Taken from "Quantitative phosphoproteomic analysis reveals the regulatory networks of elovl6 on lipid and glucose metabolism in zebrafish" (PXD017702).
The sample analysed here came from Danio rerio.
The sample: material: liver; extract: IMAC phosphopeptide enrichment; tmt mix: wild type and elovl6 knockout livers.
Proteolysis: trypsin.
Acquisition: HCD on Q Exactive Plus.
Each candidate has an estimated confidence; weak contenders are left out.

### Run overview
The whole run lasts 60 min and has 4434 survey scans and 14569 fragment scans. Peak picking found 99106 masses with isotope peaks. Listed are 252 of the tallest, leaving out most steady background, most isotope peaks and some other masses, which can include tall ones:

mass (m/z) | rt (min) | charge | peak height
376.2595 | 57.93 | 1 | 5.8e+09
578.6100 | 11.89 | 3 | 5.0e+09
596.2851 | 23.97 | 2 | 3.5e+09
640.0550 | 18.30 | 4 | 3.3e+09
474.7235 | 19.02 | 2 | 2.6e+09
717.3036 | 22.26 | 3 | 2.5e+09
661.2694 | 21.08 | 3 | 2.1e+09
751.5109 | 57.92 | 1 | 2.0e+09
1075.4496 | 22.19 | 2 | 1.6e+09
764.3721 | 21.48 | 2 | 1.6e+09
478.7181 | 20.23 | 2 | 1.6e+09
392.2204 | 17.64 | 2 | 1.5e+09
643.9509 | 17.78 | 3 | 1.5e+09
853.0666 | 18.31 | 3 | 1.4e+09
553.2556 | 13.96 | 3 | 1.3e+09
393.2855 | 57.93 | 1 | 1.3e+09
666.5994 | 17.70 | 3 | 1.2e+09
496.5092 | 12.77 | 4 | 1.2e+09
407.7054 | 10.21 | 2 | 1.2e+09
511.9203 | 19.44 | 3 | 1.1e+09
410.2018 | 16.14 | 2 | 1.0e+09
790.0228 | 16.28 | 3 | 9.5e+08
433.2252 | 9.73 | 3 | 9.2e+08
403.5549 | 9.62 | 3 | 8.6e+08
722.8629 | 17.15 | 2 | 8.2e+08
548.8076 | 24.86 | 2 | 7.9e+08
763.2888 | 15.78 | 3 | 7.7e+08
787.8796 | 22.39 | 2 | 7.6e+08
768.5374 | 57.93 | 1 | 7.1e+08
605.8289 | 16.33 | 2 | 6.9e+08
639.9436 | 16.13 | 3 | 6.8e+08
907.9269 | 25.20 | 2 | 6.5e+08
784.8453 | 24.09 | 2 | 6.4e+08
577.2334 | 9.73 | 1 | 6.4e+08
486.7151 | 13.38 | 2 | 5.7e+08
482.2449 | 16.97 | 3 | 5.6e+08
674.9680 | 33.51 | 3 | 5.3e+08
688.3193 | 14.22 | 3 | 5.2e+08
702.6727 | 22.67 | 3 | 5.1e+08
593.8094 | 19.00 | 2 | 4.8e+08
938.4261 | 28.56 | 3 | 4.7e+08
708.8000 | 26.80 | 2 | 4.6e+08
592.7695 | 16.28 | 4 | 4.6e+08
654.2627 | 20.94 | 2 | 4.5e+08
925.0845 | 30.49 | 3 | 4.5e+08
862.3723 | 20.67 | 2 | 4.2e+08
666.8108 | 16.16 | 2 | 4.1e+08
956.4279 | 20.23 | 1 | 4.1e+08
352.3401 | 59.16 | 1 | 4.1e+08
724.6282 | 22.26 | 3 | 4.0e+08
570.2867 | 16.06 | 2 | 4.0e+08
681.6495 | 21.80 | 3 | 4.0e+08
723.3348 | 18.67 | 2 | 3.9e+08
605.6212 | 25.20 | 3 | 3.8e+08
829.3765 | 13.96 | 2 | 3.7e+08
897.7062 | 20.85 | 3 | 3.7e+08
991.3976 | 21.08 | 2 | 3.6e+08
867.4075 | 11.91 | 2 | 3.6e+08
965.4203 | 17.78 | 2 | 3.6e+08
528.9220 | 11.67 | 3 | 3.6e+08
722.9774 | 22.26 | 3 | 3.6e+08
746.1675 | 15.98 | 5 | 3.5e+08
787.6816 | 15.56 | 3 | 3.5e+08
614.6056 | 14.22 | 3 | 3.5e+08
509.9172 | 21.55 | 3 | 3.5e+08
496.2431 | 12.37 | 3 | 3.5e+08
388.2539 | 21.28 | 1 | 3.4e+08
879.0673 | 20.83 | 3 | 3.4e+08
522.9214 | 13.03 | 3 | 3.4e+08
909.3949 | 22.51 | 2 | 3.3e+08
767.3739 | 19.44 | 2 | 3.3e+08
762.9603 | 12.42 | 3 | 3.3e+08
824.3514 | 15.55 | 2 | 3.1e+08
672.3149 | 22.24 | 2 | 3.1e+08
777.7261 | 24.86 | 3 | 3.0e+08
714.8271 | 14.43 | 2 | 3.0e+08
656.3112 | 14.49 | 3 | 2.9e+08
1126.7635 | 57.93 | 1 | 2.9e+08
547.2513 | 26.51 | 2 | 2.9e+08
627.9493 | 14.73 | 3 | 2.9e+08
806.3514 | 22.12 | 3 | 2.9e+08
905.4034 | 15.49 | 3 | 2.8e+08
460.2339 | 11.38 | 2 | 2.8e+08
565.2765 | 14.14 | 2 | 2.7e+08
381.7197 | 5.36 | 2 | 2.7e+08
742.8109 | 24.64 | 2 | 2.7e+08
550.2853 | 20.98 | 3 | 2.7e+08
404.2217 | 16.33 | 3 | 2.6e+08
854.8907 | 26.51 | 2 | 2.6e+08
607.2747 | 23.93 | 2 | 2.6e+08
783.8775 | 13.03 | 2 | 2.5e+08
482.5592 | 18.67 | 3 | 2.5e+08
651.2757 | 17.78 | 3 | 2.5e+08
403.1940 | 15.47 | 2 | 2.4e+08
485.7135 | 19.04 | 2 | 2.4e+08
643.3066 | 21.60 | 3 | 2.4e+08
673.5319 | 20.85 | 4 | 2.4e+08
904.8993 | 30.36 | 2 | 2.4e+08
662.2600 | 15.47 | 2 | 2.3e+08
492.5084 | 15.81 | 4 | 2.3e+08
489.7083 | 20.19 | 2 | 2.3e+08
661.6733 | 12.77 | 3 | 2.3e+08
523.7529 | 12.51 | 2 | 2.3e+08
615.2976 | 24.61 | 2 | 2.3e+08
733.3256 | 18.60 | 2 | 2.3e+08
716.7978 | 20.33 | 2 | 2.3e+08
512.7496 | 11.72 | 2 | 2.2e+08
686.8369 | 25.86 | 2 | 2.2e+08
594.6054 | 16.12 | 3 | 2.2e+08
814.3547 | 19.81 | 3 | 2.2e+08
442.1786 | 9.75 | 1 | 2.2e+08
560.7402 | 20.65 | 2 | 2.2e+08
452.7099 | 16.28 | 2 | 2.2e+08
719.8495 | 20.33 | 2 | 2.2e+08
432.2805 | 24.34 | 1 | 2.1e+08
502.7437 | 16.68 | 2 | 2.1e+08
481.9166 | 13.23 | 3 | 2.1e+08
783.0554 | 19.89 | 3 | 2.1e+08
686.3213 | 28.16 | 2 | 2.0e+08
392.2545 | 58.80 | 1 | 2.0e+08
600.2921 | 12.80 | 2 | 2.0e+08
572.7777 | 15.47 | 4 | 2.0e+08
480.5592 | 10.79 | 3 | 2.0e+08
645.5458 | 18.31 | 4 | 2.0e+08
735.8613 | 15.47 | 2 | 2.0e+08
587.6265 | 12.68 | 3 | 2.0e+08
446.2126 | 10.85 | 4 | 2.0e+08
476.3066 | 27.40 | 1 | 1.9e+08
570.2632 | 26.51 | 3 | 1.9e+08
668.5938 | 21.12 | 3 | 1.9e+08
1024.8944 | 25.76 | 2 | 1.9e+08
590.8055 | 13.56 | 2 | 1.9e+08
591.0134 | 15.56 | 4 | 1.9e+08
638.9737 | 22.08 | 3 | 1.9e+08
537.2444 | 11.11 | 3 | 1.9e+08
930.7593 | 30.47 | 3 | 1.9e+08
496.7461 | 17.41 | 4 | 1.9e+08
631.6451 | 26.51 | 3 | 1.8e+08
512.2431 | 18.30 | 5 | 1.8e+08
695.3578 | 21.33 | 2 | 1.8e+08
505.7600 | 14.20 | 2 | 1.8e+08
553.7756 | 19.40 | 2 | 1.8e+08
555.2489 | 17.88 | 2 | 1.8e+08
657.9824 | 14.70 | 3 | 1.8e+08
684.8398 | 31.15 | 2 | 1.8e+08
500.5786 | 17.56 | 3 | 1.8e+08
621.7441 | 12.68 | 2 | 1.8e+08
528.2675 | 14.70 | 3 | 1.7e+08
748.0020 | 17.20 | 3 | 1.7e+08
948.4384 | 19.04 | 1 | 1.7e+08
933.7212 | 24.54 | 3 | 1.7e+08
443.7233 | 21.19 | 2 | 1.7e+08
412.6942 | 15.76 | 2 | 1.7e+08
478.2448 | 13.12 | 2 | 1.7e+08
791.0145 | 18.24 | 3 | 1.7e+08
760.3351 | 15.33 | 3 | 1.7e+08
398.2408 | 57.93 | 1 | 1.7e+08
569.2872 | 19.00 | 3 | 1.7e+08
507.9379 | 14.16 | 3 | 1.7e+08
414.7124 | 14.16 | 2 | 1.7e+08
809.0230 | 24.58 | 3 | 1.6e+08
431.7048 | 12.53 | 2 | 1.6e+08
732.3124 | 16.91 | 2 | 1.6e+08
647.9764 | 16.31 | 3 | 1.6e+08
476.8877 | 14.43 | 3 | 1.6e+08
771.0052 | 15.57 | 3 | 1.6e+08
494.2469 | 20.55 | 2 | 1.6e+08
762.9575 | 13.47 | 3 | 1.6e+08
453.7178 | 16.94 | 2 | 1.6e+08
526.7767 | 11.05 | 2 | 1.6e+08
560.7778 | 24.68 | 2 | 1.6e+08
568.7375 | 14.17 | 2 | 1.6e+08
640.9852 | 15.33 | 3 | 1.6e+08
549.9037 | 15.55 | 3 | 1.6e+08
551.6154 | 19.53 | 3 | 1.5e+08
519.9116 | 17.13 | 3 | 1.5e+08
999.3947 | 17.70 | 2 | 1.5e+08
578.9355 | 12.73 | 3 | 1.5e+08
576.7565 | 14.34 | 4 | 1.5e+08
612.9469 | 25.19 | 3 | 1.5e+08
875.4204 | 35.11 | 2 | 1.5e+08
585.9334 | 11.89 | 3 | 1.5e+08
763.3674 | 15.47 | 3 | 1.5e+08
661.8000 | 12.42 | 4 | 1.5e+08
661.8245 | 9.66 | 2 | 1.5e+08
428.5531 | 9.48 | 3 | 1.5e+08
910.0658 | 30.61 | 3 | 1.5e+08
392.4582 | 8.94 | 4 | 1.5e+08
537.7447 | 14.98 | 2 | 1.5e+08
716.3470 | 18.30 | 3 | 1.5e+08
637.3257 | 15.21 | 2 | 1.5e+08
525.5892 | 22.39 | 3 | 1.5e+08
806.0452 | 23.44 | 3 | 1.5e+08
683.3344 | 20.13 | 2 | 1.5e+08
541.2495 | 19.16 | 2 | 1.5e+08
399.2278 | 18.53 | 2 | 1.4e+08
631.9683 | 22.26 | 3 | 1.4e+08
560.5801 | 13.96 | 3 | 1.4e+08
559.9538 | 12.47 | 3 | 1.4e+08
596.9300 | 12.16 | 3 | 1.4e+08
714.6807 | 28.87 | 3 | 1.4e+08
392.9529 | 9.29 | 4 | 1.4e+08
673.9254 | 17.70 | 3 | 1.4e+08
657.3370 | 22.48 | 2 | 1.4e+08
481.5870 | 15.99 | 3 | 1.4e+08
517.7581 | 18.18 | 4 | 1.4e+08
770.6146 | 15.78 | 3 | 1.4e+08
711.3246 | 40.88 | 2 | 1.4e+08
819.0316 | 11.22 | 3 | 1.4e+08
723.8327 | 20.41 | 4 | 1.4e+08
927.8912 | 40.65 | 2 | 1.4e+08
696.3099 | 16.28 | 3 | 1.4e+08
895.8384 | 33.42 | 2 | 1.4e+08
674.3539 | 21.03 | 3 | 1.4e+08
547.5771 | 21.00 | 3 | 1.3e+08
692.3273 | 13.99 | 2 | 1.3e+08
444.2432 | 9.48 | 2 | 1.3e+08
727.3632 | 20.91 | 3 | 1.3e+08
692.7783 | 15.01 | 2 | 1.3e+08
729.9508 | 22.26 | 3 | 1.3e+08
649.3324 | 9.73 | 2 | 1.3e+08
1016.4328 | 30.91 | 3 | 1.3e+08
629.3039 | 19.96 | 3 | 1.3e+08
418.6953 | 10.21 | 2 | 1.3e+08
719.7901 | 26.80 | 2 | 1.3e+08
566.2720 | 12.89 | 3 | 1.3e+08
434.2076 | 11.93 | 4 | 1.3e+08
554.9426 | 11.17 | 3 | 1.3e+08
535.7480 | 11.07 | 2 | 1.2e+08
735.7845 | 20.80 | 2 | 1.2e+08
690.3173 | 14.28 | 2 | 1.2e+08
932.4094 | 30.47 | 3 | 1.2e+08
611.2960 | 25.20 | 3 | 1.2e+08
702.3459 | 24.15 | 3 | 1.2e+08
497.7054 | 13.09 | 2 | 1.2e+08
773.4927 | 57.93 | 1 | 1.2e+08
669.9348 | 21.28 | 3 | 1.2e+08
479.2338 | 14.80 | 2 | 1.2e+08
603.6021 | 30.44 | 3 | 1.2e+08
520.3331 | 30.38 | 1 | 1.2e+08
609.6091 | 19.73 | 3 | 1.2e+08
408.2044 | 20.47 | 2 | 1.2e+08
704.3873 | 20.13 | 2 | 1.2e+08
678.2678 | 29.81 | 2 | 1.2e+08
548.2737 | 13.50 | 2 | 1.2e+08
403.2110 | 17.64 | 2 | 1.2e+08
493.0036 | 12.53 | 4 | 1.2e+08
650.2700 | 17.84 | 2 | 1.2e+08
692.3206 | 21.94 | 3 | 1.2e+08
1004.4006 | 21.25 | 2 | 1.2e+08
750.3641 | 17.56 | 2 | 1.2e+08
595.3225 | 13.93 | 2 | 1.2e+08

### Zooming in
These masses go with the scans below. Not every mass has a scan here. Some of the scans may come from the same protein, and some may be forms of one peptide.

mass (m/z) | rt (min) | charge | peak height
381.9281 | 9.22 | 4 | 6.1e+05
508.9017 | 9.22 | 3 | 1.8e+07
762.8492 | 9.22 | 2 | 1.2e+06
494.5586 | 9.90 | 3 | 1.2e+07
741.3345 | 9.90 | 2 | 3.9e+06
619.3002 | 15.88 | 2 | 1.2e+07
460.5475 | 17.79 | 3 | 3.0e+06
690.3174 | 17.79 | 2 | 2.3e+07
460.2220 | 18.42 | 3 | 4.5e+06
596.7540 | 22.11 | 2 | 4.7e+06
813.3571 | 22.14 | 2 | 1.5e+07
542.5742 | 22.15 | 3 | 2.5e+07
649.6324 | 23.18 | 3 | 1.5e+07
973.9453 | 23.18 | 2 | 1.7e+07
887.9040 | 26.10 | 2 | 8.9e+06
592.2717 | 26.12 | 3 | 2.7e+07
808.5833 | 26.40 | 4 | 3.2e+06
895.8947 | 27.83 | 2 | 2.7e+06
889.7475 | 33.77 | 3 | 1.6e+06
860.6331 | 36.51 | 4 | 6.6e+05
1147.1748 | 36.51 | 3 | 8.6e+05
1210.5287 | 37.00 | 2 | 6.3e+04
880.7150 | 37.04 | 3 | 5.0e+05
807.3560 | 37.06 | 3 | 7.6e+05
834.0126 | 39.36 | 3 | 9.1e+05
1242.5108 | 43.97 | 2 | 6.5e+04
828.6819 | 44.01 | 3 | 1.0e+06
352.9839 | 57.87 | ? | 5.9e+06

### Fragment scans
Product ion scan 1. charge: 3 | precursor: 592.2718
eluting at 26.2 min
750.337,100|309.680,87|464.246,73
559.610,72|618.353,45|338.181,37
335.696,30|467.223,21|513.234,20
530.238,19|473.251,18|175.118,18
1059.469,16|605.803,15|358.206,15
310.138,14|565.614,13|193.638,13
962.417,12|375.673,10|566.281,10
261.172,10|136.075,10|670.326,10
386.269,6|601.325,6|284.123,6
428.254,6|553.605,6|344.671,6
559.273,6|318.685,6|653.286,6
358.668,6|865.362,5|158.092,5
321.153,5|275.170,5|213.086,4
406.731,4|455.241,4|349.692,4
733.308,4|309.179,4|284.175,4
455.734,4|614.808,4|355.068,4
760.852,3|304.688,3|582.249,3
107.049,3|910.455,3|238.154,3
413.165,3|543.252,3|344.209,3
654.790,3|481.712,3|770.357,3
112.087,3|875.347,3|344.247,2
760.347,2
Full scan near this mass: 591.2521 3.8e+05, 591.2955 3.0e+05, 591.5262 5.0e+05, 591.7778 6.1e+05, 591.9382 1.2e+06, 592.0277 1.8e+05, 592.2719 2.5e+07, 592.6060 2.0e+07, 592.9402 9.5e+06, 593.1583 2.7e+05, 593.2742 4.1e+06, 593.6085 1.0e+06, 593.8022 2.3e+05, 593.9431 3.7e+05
Fragment matches: 175.118 (y1+ +R), 338.181 (y2+ +Y), 467.223 (y3+ +E), 582.249 (y4+ +D), 653.286 (y5+ +A), 750.337 (y6+ +P), 375.673 (y6++), 865.362 (y7+ +D), 962.417 (y8+ +P), 481.712 (y8++), 1059.469 (y9+ +P), 530.238 (y9++), 386.269 (b1+ +(+229.16)-R), 193.638 (b1++), 275.170 (b2++ +Y), 358.668 (b3++ +S(+79.97)), 513.234 (b6++ +PPD), 654.790 (b9++ +PAD), 158.092 (y1-NH3+), 321.153 (y2-NH3+), 733.308 (y6-NH3+), 618.353 (b3-H3PO4+), 309.680 (b3-H3PO4++), 358.206 (b4-H3PO4++), 406.731 (b5-H3PO4++), 464.246 (b6-H3PO4++), 605.803 (b9-H3PO4++), 670.326 (b10-H3PO4++), 559.610 (p-H3PO4+++), 213.086 (PD internal), 284.123 (DPA internal), 310.138 (PPD internal), 413.165 (PADE internal), 112.087 (imm(R-NH3)), 136.075 (imm(Y))
Best match: (+229.16)-RYS(+79.97)PPDPADEYR, very high

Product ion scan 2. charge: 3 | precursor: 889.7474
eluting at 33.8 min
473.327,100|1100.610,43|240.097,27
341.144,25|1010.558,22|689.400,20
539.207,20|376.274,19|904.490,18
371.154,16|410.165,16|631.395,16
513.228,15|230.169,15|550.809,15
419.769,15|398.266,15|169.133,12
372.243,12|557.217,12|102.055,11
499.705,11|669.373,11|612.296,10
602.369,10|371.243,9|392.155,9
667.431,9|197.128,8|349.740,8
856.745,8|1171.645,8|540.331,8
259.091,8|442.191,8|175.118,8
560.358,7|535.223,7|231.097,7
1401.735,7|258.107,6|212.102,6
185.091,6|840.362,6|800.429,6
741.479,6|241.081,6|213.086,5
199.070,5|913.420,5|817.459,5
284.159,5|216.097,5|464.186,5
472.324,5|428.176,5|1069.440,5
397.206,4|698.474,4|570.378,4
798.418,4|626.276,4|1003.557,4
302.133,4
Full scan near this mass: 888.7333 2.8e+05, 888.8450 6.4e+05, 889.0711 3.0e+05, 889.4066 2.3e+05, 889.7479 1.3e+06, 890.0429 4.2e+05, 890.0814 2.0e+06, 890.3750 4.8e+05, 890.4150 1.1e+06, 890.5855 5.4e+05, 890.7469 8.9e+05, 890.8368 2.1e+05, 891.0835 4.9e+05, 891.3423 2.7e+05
Fragment matches: 376.274 (y1+ +K(+229.16)), 473.327 (y2+ +P), 602.369 (y3+ +E), 689.400 (y4+ +S), 817.459 (y5+ +Q), 904.490 (y6+ +S), 1003.557 (y7+ +V), 1100.610 (y8+ +P), 550.809 (y8++), 1171.645 (y9+ +A), 1401.735 (y11+ +TE), 258.107 (b2+ +(+42.01)-SQ), 800.429 (y5-NH3+), 240.097 (b2-H2O+), 241.081 (b2-NH3+), 341.144 (b3-H3PO4+), 428.176 (b4-H3PO4+), 557.217 (b5-H3PO4+), 1069.440 (b11-H3PO4+), 102.055 (a1+), 169.133 (PV-CO internal), 185.091 (PS internal), 197.128 (PV internal), 213.086 (TE-H2O internal), 216.097 (SQ internal), 231.097 (TE internal), 284.159 (PVS internal), 302.133 (TEA internal), 371.154 (PSAD internal), 397.206 (EAPV internal), 442.191 (QSEP internal), 513.228 (PSADAA internal), 230.169 (whole tag)
Best match: (+42.01)-SQT(+79.97)SEPSADAAVTEAPVSQSEPK(+229.16), low / (+42.01)-SQTSEPS(+79.97)ADAAVTEAPVSQSEPK(+229.16), very low / (+42.01)-SQTS(+79.97)EPSADAAVTEAPVSQSEPK(+229.16), very low

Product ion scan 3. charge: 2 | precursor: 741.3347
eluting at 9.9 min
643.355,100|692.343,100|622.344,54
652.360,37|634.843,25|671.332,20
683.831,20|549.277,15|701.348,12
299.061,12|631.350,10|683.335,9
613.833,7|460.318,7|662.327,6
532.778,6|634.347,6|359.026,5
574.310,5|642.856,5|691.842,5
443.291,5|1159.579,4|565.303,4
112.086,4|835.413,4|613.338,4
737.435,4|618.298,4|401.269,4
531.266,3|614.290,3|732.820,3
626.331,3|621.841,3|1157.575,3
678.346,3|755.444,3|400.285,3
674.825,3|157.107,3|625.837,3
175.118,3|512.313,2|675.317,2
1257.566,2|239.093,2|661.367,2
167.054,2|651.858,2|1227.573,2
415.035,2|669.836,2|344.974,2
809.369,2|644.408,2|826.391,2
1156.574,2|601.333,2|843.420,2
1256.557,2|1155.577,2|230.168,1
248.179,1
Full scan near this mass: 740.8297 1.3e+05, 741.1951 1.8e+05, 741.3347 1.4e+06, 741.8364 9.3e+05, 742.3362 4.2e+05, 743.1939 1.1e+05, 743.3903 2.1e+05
Fragment matches: 175.118 (y1+ +R), 549.277 (y5+), 443.291 (b2+ +(+229.16)-GR), 157.107 (y1-H2O+), 618.298 (y6-H3PO4+), 512.313 (b3-H3PO4+), 835.413 (b5-H3PO4+), 692.343 (p-H3PO4++), 732.820 (p-NH3++), 112.086 (imm(R-NH3)), 230.168 (whole tag)
Best match: (+229.16)-GRS(+79.97)RS(+79.97)PGYGR, very high

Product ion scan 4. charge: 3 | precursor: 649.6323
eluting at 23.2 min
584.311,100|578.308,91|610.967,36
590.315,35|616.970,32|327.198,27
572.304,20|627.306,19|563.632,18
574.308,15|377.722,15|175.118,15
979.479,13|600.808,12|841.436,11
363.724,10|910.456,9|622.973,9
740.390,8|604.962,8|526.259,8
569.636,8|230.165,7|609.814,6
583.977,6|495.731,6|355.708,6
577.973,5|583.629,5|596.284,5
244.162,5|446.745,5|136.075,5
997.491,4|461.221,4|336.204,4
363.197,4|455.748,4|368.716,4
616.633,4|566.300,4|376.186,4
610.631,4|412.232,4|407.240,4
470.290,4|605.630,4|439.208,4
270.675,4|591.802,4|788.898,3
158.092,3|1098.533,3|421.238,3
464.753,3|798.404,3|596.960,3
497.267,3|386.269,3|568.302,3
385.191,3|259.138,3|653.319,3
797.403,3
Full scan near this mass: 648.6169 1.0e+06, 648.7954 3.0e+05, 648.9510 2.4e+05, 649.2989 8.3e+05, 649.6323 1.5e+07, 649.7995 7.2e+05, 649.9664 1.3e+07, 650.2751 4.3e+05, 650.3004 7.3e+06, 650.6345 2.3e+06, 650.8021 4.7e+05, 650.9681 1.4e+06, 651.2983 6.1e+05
Fragment matches: 175.118 (y1+ +R), 363.197 (y3+ +ST), 526.259 (y4+ +Y), 627.306 (y5+ +T), 740.390 (y6+ +L), 841.436 (y7+ +T), 386.269 (b1+ +(+229.16)-R), 244.162 (b2++ +T), 376.186 (b4++ +PS(+79.97)), 158.092 (y1-NH3+), 259.138 (y2-NH3+), 910.456 (y8-H3PO4+), 997.491 (y9-H3PO4+), 1098.533 (y10-H3PO4+), 470.290 (b2-NH3+), 327.198 (b4-H3PO4++), 377.722 (b5-H3PO4++), 421.238 (b6-H3PO4++), 461.221 (b6-H2O++), 616.970 (p-H3PO4+++), 136.075 (imm(Y))
Best match: (+229.16)-RTPS(+79.97)TSS(+79.97)TLTYSTR, low / (+229.16)-RTPS(+79.97)TS(+79.97)STLTYSTR, very low / (+229.16)-RTPS(+79.97)TSST(+79.97)LTYSTR, very low

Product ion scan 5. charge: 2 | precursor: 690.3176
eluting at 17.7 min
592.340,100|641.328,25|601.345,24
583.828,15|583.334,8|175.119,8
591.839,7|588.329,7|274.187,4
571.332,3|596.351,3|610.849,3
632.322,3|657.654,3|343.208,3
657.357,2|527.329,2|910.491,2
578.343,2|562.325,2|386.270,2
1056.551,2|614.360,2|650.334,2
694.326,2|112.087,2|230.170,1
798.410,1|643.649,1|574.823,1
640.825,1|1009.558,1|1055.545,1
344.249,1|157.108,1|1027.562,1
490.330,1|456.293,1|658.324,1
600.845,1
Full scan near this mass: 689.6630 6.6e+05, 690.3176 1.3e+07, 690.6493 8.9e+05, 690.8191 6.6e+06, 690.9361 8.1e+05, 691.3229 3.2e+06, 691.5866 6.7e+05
Fragment matches: 175.119 (y1+ +R), 274.187 (y2+ +V), 386.270 (b1+ +(+229.16)-R), 588.329 (b3+ +SD), 157.108 (y1-H2O+), 343.208 (y3-H3PO4+), 456.293 (y4-H3PO4+), 527.329 (y5-H3PO4+), 694.326 (y6-H3PO4+), 657.357 (b4-H3PO4+), 641.328 (p-H3PO4++), 112.087 (imm(R-NH3)), 230.170 (whole tag)
Best match: (+229.16)-RSDS(+79.97)AIS(+79.97)VR, high

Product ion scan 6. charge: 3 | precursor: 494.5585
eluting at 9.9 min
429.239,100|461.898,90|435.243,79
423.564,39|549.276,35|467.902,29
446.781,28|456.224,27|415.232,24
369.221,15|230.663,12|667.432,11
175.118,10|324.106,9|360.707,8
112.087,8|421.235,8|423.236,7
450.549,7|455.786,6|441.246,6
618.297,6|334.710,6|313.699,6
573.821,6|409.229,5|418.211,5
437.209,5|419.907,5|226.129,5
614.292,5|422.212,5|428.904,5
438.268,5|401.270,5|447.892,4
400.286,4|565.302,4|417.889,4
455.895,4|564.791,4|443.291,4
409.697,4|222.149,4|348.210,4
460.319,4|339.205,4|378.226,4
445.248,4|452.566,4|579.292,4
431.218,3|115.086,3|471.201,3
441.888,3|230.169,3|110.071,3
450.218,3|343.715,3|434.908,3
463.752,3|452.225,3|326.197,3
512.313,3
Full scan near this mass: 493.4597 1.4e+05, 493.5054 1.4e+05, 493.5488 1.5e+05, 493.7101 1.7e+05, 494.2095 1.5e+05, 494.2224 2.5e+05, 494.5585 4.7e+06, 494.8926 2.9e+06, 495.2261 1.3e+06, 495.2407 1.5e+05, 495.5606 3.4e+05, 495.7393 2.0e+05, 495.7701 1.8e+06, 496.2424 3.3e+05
Same neutral mass as scan 3, in a different charge state and at about the same time. Recurring here: scan 3's b2+, y1+ and y5+.
Fragment matches: 175.118 (y1+ +R), 452.225 (y4+ +GYG), 549.276 (y5+ +P), 443.291 (b2+ +(+229.16)-GR), 222.149 (b2++), 618.297 (y6-H3PO4+), 471.201 (y8-H3PO4++), 512.313 (b3-H3PO4+), 334.710 (b4-H3PO4++), 418.211 (b5-H3PO4++), 461.898 (p-H3PO4+++), 112.087 (imm(R-NH3)), 230.169 (whole tag)
Best match: (+229.16)-GRS(+79.97)RS(+79.97)PGYGR, very high

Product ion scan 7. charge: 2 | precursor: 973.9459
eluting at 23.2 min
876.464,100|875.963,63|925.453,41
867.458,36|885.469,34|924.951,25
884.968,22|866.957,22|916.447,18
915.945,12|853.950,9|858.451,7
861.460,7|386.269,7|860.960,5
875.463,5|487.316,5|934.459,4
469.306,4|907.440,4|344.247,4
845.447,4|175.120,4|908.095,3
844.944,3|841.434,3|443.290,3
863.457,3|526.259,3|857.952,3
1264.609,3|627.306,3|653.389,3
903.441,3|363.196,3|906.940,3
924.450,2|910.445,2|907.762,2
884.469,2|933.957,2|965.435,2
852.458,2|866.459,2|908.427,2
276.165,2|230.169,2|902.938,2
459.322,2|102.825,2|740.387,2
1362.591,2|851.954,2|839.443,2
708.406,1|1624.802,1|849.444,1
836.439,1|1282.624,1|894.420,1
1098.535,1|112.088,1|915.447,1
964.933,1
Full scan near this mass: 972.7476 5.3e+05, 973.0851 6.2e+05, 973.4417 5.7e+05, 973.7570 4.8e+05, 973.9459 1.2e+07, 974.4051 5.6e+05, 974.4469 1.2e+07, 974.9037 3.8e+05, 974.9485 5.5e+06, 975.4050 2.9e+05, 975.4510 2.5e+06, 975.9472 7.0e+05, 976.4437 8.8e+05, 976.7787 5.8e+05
Fragment matches: 175.120 (y1+ +R), 276.165 (y2+ +T), 363.196 (y3+ +S), 526.259 (y4+ +Y), 627.306 (y5+ +T), 740.387 (y6+ +L), 841.434 (y7+ +T), 386.269 (b1+ +(+229.16)-R), 487.316 (b2+ +T), 1098.535 (y10-H3PO4+), 1362.591 (y12-H3PO4+), 469.306 (b2-H2O+), 653.389 (b4-H3PO4+), 459.322 (a2+), 924.951 (p-H3PO4++), 964.933 (p-H2O++), 965.435 (p-NH3++), 112.088 (imm(R-NH3)), 230.169 (whole tag), 925.453 (p-H3PO4++ 13C)
Best match: (+229.16)-RTPS(+79.97)TSS(+79.97)TLTYSTR, very low / (+229.16)-RT(+79.97)PSTSS(+79.97)TLTYSTR, very low / (+229.16)-RTPS(+79.97)TS(+79.97)STLTYSTR, very low / (+229.16)-RT(+79.97)PSTS(+79.97)STLTYSTR, very low

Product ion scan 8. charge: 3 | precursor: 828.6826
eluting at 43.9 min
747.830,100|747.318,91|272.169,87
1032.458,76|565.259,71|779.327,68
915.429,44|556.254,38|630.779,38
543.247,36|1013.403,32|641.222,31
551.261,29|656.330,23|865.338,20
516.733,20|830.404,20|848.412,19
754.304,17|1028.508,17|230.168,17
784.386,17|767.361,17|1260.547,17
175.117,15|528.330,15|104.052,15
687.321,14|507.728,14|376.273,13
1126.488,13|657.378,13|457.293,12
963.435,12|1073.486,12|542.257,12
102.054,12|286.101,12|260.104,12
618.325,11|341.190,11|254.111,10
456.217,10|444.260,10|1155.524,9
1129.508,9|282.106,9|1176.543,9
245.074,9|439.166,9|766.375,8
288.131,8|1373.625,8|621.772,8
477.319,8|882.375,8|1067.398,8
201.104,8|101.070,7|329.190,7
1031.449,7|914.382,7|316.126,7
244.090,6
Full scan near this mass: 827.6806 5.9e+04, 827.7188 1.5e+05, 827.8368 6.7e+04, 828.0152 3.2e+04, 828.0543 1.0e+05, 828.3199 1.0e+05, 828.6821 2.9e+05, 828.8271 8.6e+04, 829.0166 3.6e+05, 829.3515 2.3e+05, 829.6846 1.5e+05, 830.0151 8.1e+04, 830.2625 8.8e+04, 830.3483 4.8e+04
Fragment matches: 175.117 (y1+ +R), 272.169 (y2+ +P), 439.166 (y3+ +S(+79.97)), 641.222 (y5+ +SD), 754.304 (y6+ +I), 1013.403 (y8+ +MQ), 1126.488 (y9+ +L), 444.260 (b2+ +(+229.16)-VD), 618.325 (b4+ +SS), 848.412 (b6+ +ET), 963.435 (b7+ +D), 341.190 (y3-H3PO4+), 456.217 (y4-H3PO4+), 543.247 (y5-H3PO4+), 656.330 (y6-H3PO4+), 784.386 (y7-H3PO4+), 865.338 (y7-NH3+), 915.429 (y8-H3PO4+), 1028.508 (y9-H3PO4+), 830.404 (b6-H2O+), 1032.458 (b8-H3PO4+), 1129.508 (b9-H3PO4+), 1260.547 (b10-H3PO4+), 1373.625 (b11-H3PO4+), 260.104 (MQ internal), 101.070 (imm(Q)), 102.054 (imm(E)), 104.052 (imm(M)), 230.168 (whole tag)
Best match: (+229.16)-VDSSETDS(+79.97)PMLMQISDS(+79.97)PR, very high

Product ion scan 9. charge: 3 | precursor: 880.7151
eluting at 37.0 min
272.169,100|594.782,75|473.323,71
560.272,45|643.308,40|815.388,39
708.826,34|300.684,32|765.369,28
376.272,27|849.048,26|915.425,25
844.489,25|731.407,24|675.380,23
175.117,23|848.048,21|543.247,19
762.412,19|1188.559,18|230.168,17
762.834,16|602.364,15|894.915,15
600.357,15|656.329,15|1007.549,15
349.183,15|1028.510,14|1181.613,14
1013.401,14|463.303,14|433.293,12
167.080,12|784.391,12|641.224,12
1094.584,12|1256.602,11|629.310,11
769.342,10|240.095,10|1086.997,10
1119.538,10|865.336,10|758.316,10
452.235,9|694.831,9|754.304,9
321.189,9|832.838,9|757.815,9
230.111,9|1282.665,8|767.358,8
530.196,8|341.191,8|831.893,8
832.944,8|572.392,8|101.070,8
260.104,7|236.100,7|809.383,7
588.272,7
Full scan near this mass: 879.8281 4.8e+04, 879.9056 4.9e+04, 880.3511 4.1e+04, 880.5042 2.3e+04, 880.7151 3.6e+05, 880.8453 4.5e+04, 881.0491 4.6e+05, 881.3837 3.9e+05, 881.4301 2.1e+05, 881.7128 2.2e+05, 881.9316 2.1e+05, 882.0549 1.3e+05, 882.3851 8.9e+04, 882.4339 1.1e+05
Compared with scan 8, this peptide measures about 156.10 Da heavier. The peaks in common include that scan's y1+, y2+, y5+, y6+ and y8+. Shifted by that mass: that scan's b2+ to 600.357 (b3+ here), b7+ to 1119.538 (b8+ here).
Fragment matches: 175.117 (y1+ +R), 272.169 (y2+ +P), 641.224 (y5+ +SDS(+79.97)), 754.304 (y6+ +I), 1013.401 (y8+ +MQ), 600.357 (b3+ +(+229.16)-RVD), 300.684 (b3++), 452.235 (b6++ +SSE), 1119.538 (b8+ +TD), 560.272 (b8++), 757.815 (b11++ +S(+79.97)PM), 341.191 (y3-H3PO4+), 543.247 (y5-H3PO4+), 656.329 (y6-H3PO4+), 784.391 (y7-H3PO4+), 865.336 (y7-NH3+), 915.425 (y8-H3PO4+), 1028.510 (y9-H3PO4+), 1256.602 (y11-H3PO4+), 1188.559 (b9-H3PO4+), 594.782 (b9-H3PO4++), 643.308 (b10-H3PO4++), 708.826 (b11-H3PO4++), 765.369 (b12-H3PO4++), 894.915 (b14-H3PO4++), 848.048 (p-H3PO4+++), 260.104 (MQ internal), 101.070 (imm(Q)), 230.168 (whole tag), 758.316 (b11++ 13C)
Best match: (+229.16)-RVDSSETDS(+79.97)PMLMQISDS(+79.97)PR, very high

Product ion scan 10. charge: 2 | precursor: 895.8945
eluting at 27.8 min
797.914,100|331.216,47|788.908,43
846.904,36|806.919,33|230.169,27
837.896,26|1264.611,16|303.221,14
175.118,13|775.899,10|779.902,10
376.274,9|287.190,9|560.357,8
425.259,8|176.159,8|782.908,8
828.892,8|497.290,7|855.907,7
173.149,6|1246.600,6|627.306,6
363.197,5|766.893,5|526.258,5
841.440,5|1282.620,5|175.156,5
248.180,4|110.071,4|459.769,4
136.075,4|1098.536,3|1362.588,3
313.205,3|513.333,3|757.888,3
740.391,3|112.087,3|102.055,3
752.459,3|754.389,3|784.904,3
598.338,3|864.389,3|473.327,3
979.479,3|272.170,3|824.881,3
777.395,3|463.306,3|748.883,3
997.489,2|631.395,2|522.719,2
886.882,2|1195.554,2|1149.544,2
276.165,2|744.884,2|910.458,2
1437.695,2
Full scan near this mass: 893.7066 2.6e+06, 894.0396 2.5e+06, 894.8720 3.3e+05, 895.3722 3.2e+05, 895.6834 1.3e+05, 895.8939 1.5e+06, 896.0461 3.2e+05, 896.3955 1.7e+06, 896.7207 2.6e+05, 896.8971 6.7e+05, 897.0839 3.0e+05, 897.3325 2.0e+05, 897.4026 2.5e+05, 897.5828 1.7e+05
Fragment matches: 175.118 (y1+ +R), 276.165 (y2+ +T), 363.197 (y3+ +S), 526.258 (y4+ +Y), 627.306 (y5+ +T), 740.391 (y6+ +L), 841.440 (y7+ +T), 331.216 (b1+ +(+229.16)-T), 910.458 (y8-H3PO4+), 997.489 (y9-H3PO4+), 1098.536 (y10-H3PO4+), 1362.588 (y12-H3PO4+), 497.290 (b3-H3PO4+), 598.338 (b4-H3PO4+), 303.221 (a1+), 846.904 (p-H3PO4++), 886.882 (p-H2O++), 112.087 (imm(R-NH3)), 136.075 (imm(Y)), 230.169 (whole tag)
Best match: (+229.16)-TPS(+79.97)TSS(+79.97)TLTYSTR, low / (+229.16)-T(+79.97)PSTSS(+79.97)TLTYSTR, very low / (+229.16)-TPS(+79.97)TS(+79.97)STLTYSTR, very low / (+229.16)-T(+79.97)PSTS(+79.97)STLTYSTR, very low

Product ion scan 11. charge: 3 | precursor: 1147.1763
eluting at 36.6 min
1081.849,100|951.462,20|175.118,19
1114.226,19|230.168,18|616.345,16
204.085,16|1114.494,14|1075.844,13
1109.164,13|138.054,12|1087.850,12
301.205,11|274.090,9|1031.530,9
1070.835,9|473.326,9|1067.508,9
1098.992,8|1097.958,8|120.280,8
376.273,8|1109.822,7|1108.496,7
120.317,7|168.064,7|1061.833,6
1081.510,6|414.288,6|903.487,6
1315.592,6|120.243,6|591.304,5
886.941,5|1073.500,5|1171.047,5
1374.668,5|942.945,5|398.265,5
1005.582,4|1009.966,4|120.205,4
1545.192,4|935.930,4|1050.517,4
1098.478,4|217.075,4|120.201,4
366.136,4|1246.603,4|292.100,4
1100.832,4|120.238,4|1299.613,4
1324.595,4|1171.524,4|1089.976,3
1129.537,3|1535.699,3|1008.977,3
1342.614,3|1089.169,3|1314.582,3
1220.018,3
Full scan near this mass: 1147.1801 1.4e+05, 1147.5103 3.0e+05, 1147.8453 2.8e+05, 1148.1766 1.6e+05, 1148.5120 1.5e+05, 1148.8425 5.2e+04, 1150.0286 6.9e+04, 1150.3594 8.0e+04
Fragment matches: 175.118 (y1+ +R), 591.304 (y5+), 1031.530 (y9+), 1374.668 (y12+ +QNT), 886.941 (y15++ +RQN), 951.462 (y16++ +E), 1008.977 (y17++ +D), 1073.500 (y18++ +E), 301.205 (b1+ +(+229.16)-A), 414.288 (b2+ +L), 616.345 (b4+ +SD), 903.487 (b7+ +TSV), 942.945 (y16-NH3++), 1220.018 (y21-H3PO4++), 473.326 (a3+), 230.168 (whole tag)
Best match: (+229.16)-ALSDTSVGS(+79.97)S(+79.97)EDERQNQNTPTLESVTER, high

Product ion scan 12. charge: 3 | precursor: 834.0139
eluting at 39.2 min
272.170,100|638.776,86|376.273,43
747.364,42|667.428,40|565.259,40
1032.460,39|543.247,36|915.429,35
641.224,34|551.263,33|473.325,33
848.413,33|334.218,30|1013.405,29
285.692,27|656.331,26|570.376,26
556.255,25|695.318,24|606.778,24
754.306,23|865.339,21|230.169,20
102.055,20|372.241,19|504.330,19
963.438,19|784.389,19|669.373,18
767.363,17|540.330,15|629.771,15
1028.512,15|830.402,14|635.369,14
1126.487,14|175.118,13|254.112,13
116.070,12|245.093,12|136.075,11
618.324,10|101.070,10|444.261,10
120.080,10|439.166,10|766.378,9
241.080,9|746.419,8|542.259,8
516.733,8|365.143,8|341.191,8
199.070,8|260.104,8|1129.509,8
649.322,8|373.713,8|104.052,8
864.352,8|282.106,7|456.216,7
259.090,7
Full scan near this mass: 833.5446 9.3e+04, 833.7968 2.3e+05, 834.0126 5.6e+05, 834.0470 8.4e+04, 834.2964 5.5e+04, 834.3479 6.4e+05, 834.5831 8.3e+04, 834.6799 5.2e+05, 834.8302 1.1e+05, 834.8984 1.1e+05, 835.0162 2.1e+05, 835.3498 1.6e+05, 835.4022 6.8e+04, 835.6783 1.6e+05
Relative to scan 8, this peptide measures about 15.99 Da heavier. Recurring here: that scan's b7+, y1+, y2+, y3+, y5+, y6+, y8+ and y9+.
Fragment matches: 175.118 (y1+ +R), 272.170 (y2+ +P), 439.166 (y3+ +S(+79.97)), 641.224 (y5+ +SD), 754.306 (y6+ +I), 1013.405 (y8+ +MQ), 1126.487 (y9+ +L), 444.261 (b2+ +(+229.16)-VD), 618.324 (b4+ +SS), 747.364 (b5+ +E), 848.413 (b6+ +T), 963.438 (b7+ +D), 341.191 (y3-H3PO4+), 456.216 (y4-H3PO4+), 543.247 (y5-H3PO4+), 656.331 (y6-H3PO4+), 784.389 (y7-H3PO4+), 864.352 (y7-H2O+), 865.339 (y7-NH3+), 915.429 (y8-H3PO4+), 1028.512 (y9-H3PO4+), 830.402 (b6-H2O+), 1032.460 (b8-H3PO4+), 1129.509 (b9-H3PO4+), 245.093 (PM(+15.99) internal), 260.104 (MQ internal), 101.070 (imm(Q)), 102.055 (imm(E)), 104.052 (imm(M)), 230.169 (whole tag)
Best match: (+229.16)-VDSSETDS(+79.97)PM(+15.99)LMQISDS(+79.97)PR, very high

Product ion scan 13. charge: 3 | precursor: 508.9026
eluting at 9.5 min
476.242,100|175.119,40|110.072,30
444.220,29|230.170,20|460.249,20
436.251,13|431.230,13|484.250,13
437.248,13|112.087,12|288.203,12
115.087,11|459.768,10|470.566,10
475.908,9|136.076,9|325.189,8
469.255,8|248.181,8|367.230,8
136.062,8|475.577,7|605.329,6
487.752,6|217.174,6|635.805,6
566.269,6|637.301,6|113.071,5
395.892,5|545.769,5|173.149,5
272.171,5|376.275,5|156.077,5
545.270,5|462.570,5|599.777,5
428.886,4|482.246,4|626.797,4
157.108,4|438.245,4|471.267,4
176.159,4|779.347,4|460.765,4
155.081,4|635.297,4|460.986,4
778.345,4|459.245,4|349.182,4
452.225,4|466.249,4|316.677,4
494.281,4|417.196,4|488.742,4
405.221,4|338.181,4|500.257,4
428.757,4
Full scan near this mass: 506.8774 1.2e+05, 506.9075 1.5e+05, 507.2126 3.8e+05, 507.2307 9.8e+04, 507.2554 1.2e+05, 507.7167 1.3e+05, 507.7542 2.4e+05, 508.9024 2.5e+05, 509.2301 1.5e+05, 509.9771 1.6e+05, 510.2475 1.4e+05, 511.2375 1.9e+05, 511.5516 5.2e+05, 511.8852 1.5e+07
Fragment matches: 175.119 (y1+ +R), 338.181 (y2+ +Y), 452.225 (y3+ +N), 566.269 (y4+ +N), 778.345 (y6+ +PD), 367.230 (b1+ +(+229.16)-H), 157.108 (y1-H2O+), 325.189 (b4-H3PO4++), 431.230 (b6-H3PO4++), 545.270 (b8-H3PO4++), 476.242 (p-H3PO4+++), 110.072 (imm(H)), 112.087 (imm(R-NH3)), 136.076 (imm(Y)), 230.170 (whole tag), 545.769 (b8-H3PO4++ 13C)
Best match: (+229.16)-HGS(+79.97)RPDNNYR, very high

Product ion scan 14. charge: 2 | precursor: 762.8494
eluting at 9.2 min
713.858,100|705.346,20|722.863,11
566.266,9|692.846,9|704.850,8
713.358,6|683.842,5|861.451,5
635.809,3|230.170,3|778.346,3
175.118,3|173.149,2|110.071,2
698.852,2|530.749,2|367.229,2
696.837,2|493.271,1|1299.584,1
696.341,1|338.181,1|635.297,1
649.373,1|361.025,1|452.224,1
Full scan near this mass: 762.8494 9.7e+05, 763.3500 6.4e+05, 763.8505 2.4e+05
The same neutral mass as scan 13, at another charge and at about the same time. The peaks in common include scan 13's b1+, y1+, y2+, y3+, y4+ and y6+.
Fragment matches: 175.118 (y1+ +R), 338.181 (y2+ +Y), 452.224 (y3+ +N), 566.266 (y4+ +N), 778.346 (y6+ +PD), 367.229 (b1+ +(+229.16)-H), 530.749 (y9-H3PO4++), 493.271 (b3-H3PO4+), 649.373 (b4-H3PO4+), 861.451 (b6-H3PO4+), 713.858 (p-H3PO4++), 110.071 (imm(H)), 230.170 (whole tag)
Best match: (+229.16)-HGS(+79.97)RPDNNYR, very high

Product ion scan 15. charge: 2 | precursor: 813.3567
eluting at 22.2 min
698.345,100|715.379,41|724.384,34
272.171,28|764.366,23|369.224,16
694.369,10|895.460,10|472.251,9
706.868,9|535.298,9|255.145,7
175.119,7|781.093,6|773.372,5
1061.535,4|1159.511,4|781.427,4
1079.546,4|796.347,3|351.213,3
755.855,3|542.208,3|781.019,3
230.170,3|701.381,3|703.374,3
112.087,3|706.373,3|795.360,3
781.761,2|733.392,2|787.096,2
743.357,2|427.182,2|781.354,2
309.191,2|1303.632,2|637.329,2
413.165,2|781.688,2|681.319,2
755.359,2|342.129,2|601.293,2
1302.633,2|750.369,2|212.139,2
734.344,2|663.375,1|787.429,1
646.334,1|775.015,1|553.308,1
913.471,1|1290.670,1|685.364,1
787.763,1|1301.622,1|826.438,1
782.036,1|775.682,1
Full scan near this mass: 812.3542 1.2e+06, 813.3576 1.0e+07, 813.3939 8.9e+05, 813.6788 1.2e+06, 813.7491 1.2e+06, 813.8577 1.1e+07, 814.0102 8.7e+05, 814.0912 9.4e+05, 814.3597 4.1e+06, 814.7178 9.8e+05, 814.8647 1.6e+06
Fragment matches: 175.119 (y1+ +R), 272.171 (y2+ +P), 369.224 (y3+ +P), 663.375 (b4+), 826.438 (b5+ +Y), 255.145 (y2-NH3+), 351.213 (y3-H2O+), 535.298 (y5-H3PO4+), 895.460 (b6-H3PO4+), 1159.511 (b8-H3PO4+), 764.366 (p-H3PO4++), 112.087 (imm(R-NH3)), 230.170 (whole tag)
Best match: (+229.16)-GYGRYS(+79.97)PS(+79.97)PPR, very high

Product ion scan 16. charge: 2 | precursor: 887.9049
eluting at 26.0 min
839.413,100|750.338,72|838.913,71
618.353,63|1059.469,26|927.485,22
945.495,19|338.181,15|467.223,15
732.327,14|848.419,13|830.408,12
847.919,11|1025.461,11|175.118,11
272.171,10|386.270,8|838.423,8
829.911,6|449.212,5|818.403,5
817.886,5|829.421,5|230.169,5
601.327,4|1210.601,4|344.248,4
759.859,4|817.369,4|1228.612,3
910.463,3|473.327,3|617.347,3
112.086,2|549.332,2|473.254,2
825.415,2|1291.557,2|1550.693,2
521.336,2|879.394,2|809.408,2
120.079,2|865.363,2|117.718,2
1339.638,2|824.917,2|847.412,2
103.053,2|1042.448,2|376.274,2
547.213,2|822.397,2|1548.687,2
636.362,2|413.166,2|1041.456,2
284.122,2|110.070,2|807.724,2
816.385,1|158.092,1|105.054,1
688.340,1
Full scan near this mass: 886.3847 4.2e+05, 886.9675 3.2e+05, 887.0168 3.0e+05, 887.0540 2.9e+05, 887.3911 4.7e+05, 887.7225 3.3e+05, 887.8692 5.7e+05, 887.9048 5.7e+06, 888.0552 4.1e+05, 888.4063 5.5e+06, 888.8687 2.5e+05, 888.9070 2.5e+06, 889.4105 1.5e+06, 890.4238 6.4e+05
The same neutral mass as scan 1, at another charge and at about the same time. Recurring here: scan 1's b1+, y1+, y2+, y3+, y6+, y7+ and y9+.
Fragment matches: 175.118 (y1+ +R), 338.181 (y2+ +Y), 467.223 (y3+ +E), 750.338 (y6+ +PAD), 865.363 (y7+ +D), 1059.469 (y9+ +PP), 386.270 (b1+ +(+229.16)-R), 549.332 (b2+ +Y), 1025.461 (b6+), 158.092 (y1-NH3+), 449.212 (y3-H2O+), 732.327 (y6-H2O+), 1041.456 (y9-H2O+), 1042.448 (y9-NH3+), 618.353 (b3-H3PO4+), 927.485 (b6-H3PO4+), 1210.601 (b9-H3PO4+), 1291.557 (b9-NH3+), 1339.638 (b10-H3PO4+), 521.336 (a2+), 688.340 (a3+), 838.913 (p-H3PO4++), 879.394 (p-NH3++), 284.122 (DPA internal), 413.166 (PADE internal), 112.086 (imm(R-NH3)), 230.169 (whole tag), 839.413 (p-H3PO4++ 13C)
Best match: (+229.16)-RYS(+79.97)PPDPADEYR, very high

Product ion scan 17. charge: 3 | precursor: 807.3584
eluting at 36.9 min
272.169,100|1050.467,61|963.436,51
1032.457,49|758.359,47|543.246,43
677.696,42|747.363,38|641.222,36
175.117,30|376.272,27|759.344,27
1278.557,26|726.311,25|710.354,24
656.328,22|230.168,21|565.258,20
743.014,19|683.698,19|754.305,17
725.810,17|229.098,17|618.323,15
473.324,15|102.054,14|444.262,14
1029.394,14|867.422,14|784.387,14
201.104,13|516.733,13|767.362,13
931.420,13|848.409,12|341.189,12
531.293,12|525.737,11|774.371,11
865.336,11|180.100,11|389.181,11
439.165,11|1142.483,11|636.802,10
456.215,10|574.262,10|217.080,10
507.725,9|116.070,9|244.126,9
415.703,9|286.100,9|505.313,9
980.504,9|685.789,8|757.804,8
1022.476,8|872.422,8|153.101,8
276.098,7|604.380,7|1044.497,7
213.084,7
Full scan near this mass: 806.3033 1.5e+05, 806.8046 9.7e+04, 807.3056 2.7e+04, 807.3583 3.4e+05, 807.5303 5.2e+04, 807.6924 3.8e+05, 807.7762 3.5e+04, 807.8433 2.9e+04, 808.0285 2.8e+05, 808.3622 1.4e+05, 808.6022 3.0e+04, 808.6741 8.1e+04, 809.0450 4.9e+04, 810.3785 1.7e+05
Compared with scan 12, this peptide measures about 79.97 Da lighter. The peaks in common include scan 12's b5+, b6+, b7+, y1+, y2+, y3+, y5+ and y6+.
Fragment matches: 175.117 (y1+ +R), 272.169 (y2+ +P), 439.165 (y3+ +S(+79.97)), 641.222 (y5+ +SD), 754.305 (y6+ +I), 1029.394 (y8+ +M(+15.99)Q), 1142.483 (y9+ +L), 685.789 (y11++ +PM), 444.262 (b2+ +(+229.16)-VD), 531.293 (b3+ +S), 618.323 (b4+ +S), 747.363 (b5+ +E), 848.409 (b6+ +T), 963.436 (b7+ +D), 1050.467 (b8+ +S), 1278.557 (b10+ +PM), 341.189 (y3-H3PO4+), 456.215 (y4-H3PO4+), 543.246 (y5-H3PO4+), 656.328 (y6-H3PO4+), 784.387 (y7-H3PO4+), 865.336 (y7-NH3+), 931.420 (y8-H3PO4+), 1044.497 (y9-H3PO4+), 636.802 (y11-H3PO4++), 1032.457 (b8-H2O+), 1022.476 (a8+), 201.104 (PM-CO internal), 217.080 (SE internal), 229.098 (PM internal), 276.098 (M(+15.99)Q internal), 389.181 (LM(+15.99)Q internal), 102.054 (imm(E)), 230.168 (whole tag)
Best match: (+229.16)-VDSSETDSPMLM(+15.99)QISDS(+79.97)PR, very high

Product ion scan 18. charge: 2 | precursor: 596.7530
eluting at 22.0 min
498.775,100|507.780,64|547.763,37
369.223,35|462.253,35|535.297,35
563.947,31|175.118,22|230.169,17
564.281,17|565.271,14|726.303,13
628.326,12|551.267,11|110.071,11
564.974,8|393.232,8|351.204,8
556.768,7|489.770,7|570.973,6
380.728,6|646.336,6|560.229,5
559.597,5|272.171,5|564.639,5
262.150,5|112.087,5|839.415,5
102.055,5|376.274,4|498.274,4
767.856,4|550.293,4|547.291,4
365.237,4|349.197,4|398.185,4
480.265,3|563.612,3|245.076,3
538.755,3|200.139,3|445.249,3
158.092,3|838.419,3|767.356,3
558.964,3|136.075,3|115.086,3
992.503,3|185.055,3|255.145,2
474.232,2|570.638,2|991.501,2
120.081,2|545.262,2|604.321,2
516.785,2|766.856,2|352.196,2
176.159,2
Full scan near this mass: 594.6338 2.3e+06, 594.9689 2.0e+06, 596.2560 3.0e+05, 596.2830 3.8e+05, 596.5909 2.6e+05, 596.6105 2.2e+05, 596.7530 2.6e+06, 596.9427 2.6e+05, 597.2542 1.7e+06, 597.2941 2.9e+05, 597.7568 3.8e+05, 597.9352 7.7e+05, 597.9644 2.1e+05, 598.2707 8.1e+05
Against scan 15, this peptide measures about 433.21 Da lighter. Recurring here: scan 15's y1+, y2+ and y3+. Shifted by that mass: scan 15's b5+ to 393.232 (b1+ here).
Fragment matches: 175.118 (y1+ +R), 272.171 (y2+ +P), 369.223 (y3+ +P), 393.232 (b1+ +(+229.16)-Y), 560.229 (b2+ +S(+79.97)), 158.092 (y1-NH3+), 255.145 (y2-NH3+), 352.196 (y3-NH3+), 535.297 (y5-H3PO4+), 462.253 (b2-H3PO4+), 726.303 (b4-H3PO4+), 365.237 (a1+), 547.763 (p-H3PO4++), 112.087 (imm(R-NH3)), 136.075 (imm(Y)), 230.169 (whole tag)
Best match: (+229.16)-YS(+79.97)PS(+79.97)PPR, very high

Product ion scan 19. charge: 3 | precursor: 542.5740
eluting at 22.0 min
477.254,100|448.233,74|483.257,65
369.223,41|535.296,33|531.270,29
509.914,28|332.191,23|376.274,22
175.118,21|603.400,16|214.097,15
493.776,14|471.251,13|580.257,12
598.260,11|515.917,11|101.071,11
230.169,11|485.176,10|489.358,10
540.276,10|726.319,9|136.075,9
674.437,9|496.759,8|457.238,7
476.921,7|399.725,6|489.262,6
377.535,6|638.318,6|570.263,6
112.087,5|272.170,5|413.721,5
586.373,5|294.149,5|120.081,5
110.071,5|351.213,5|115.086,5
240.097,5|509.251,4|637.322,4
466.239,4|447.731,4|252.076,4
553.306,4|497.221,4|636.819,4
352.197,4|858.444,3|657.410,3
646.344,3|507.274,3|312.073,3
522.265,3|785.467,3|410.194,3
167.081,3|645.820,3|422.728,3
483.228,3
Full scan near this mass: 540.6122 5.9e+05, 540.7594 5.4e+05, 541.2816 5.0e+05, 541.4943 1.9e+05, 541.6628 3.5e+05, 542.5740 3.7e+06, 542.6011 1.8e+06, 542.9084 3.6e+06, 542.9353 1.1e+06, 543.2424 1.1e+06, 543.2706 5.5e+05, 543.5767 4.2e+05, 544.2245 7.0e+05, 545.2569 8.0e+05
The same neutral mass as scan 15, at another charge and at about the same time. Recurring here: that scan's y1+, y2+ and y3+.
Fragment matches: 175.118 (y1+ +R), 272.170 (y2+ +P), 369.223 (y3+ +P), 507.274 (b3+ +(+229.16)-GYG), 332.191 (b4++ +R), 413.721 (b5++ +Y), 497.221 (b6++ +S(+79.97)), 351.213 (y3-H2O+), 352.197 (y3-NH3+), 535.296 (y5-H3PO4+), 489.262 (b3-H2O+), 646.344 (b4-NH3+), 448.233 (b6-H3PO4++), 496.759 (b7-H3PO4++), 580.257 (b8-H3PO4++), 509.914 (p-H3PO4+++), 112.087 (imm(R-NH3)), 136.075 (imm(Y)), 230.169 (whole tag)
Best match: (+229.16)-GYGRYS(+79.97)PS(+79.97)PPR, very high

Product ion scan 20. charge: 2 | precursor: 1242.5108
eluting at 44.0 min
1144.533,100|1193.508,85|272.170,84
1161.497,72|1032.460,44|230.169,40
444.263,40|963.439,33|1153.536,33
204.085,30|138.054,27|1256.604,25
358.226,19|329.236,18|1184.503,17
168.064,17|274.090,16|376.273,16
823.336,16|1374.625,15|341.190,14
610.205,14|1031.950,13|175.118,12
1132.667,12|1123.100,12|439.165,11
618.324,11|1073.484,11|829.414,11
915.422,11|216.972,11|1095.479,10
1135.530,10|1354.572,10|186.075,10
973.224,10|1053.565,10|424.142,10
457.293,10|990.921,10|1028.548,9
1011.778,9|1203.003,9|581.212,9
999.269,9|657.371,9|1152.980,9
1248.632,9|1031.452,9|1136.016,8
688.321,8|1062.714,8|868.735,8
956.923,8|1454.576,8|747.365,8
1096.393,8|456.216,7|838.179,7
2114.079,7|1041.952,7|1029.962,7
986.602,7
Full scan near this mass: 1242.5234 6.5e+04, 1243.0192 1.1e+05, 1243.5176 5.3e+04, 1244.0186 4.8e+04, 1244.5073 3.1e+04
Same neutral mass as scan 8, at another charge and at about the same time. Recurring here: that scan's b2+, b4+, b7+, y1+, y2+ and y3+.
Fragment matches: 175.118 (y1+ +R), 272.170 (y2+ +P), 439.165 (y3+ +S(+79.97)), 1354.572 (y11+), 329.236 (b1+ +(+229.16)-V), 444.263 (b2+ +D), 618.324 (b4+ +SS), 747.365 (b5+ +E), 963.439 (b7+ +TD), 341.190 (y3-H3PO4+), 456.216 (y4-H3PO4+), 915.422 (y8-H3PO4+), 1256.604 (y11-H3PO4+), 1032.460 (b8-H3PO4+), 1193.508 (p-H3PO4++), 230.169 (whole tag)
Best match: (+229.16)-VDSSETDS(+79.97)PMLMQISDS(+79.97)PR, high

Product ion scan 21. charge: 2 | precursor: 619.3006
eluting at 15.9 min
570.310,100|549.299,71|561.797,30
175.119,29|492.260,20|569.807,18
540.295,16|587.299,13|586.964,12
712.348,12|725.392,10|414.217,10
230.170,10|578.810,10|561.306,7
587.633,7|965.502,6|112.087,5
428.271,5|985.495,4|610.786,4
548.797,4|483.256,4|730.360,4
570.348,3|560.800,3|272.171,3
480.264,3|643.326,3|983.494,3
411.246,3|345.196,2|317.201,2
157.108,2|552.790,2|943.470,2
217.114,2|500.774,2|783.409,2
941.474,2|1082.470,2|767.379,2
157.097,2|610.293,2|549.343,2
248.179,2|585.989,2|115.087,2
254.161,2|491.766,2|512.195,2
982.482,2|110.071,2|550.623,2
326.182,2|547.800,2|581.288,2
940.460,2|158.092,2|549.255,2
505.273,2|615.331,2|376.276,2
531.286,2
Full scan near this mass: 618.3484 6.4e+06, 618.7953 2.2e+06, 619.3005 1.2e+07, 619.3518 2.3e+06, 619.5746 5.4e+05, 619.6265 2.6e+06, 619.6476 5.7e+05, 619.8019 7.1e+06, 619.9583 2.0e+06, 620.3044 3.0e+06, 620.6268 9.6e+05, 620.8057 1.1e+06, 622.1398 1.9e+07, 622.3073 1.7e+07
Fragment matches: 175.119 (y1+ +R), 428.271 (y3+ +PR), 317.201 (b1+ +(+229.16)-S), 480.264 (b2+ +Y), 643.326 (b3+ +Y), 157.108 (y1-H2O+), 158.092 (y1-NH3+), 411.246 (y3-NH3+), 712.348 (b4-H3PO4+), 965.502 (b6-H3PO4+), 483.256 (b6-H3PO4++), 615.331 (a3+), 570.310 (p-H3PO4++), 610.293 (p-H2O++), 610.786 (p-NH3++), 112.087 (imm(R-NH3)), 230.170 (whole tag)
Best match: (+229.16)-SYYS(+79.97)PRR, low

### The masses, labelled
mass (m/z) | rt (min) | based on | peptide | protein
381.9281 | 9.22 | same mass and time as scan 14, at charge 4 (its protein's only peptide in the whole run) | (+229.16)-HGS(+79.97)RPDNNYR | slc20a2 (rests on one peptide)
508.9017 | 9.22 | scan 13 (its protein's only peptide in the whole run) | (+229.16)-HGS(+79.97)RPDNNYR | slc20a2 (rests on one peptide)
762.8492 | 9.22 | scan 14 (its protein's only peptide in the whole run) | (+229.16)-HGS(+79.97)RPDNNYR | slc20a2 (rests on one peptide)
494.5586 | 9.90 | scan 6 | (+229.16)-GRS(+79.97)RS(+79.97)PGYGR | znf318
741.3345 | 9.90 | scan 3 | (+229.16)-GRS(+79.97)RS(+79.97)PGYGR | znf318
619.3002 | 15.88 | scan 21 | (+229.16)-SYYS(+79.97)PRR (only a guess) | znf318, if the peptide is right
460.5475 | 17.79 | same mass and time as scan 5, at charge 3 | (+229.16)-RSDS(+79.97)AIS(+79.97)VR | traf7
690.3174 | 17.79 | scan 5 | (+229.16)-RSDS(+79.97)AIS(+79.97)VR | traf7
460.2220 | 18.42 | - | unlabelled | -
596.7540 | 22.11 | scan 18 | (+229.16)-YS(+79.97)PS(+79.97)PPR | znf318
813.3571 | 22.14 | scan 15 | (+229.16)-GYGRYS(+79.97)PS(+79.97)PPR | znf318
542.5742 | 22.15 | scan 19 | (+229.16)-GYGRYS(+79.97)PS(+79.97)PPR | znf318
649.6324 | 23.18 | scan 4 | (+229.16)-RTPS(+79.97)TSS(+79.97)TLTYSTR (site uncertain) | traf7
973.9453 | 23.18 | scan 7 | (+229.16)-RTPS(+79.97)TSS(+79.97)TLTYSTR (only a guess) | traf7, if the peptide is right
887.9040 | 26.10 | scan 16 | (+229.16)-RYS(+79.97)PPDPADEYR | znf318
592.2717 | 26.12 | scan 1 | (+229.16)-RYS(+79.97)PPDPADEYR | znf318
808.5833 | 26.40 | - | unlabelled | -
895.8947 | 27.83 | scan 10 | (+229.16)-TPS(+79.97)TSS(+79.97)TLTYSTR (site uncertain) | traf7
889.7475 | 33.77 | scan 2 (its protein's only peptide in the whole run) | (+42.01)-SQT(+79.97)SEPSADAAVTEAPVSQSEPK(+229.16) (site uncertain) | cbx1b (rests on one peptide)
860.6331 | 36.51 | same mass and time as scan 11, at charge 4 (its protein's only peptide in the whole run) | (+229.16)-ALSDTSVGS(+79.97)S(+79.97)EDERQNQNTPTLESVTER | slka (rests on one peptide)
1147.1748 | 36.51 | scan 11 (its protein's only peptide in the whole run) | (+229.16)-ALSDTSVGS(+79.97)S(+79.97)EDERQNQNTPTLESVTER | slka (rests on one peptide)
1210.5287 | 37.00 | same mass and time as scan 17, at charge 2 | (+229.16)-VDSSETDSPMLM(+15.99)QISDS(+79.97)PR | znf318
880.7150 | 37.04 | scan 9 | (+229.16)-RVDSSETDS(+79.97)PMLMQISDS(+79.97)PR | znf318
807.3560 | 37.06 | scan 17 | (+229.16)-VDSSETDSPMLM(+15.99)QISDS(+79.97)PR | znf318
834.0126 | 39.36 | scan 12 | (+229.16)-VDSSETDS(+79.97)PM(+15.99)LMQISDS(+79.97)PR | znf318
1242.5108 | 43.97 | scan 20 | (+229.16)-VDSSETDS(+79.97)PMLMQISDS(+79.97)PR | znf318
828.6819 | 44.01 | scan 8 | (+229.16)-VDSSETDS(+79.97)PMLMQISDS(+79.97)PR | znf318
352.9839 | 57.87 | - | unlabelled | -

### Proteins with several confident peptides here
- Scans 1, 3, 6, 8, 9, 12, 15, 16, 17, 18, 19 and 20: 6 peptides of Zinc finger protein 318 isoform X1 (znf318, A0AC58H3P5). These scans cover residues 44-55, 62-72, 146-155 and 307-326 of its 2272 residues. Scan 21 may belong here too.
- Scans 4, 5 and 10: 3 peptides of E3 ubiquitin-protein ligase TRAF7 (traf7, A1L1U9). These scans cover residues 27-40 and 54-62 of its 639 residues. Scan 7 may belong here too.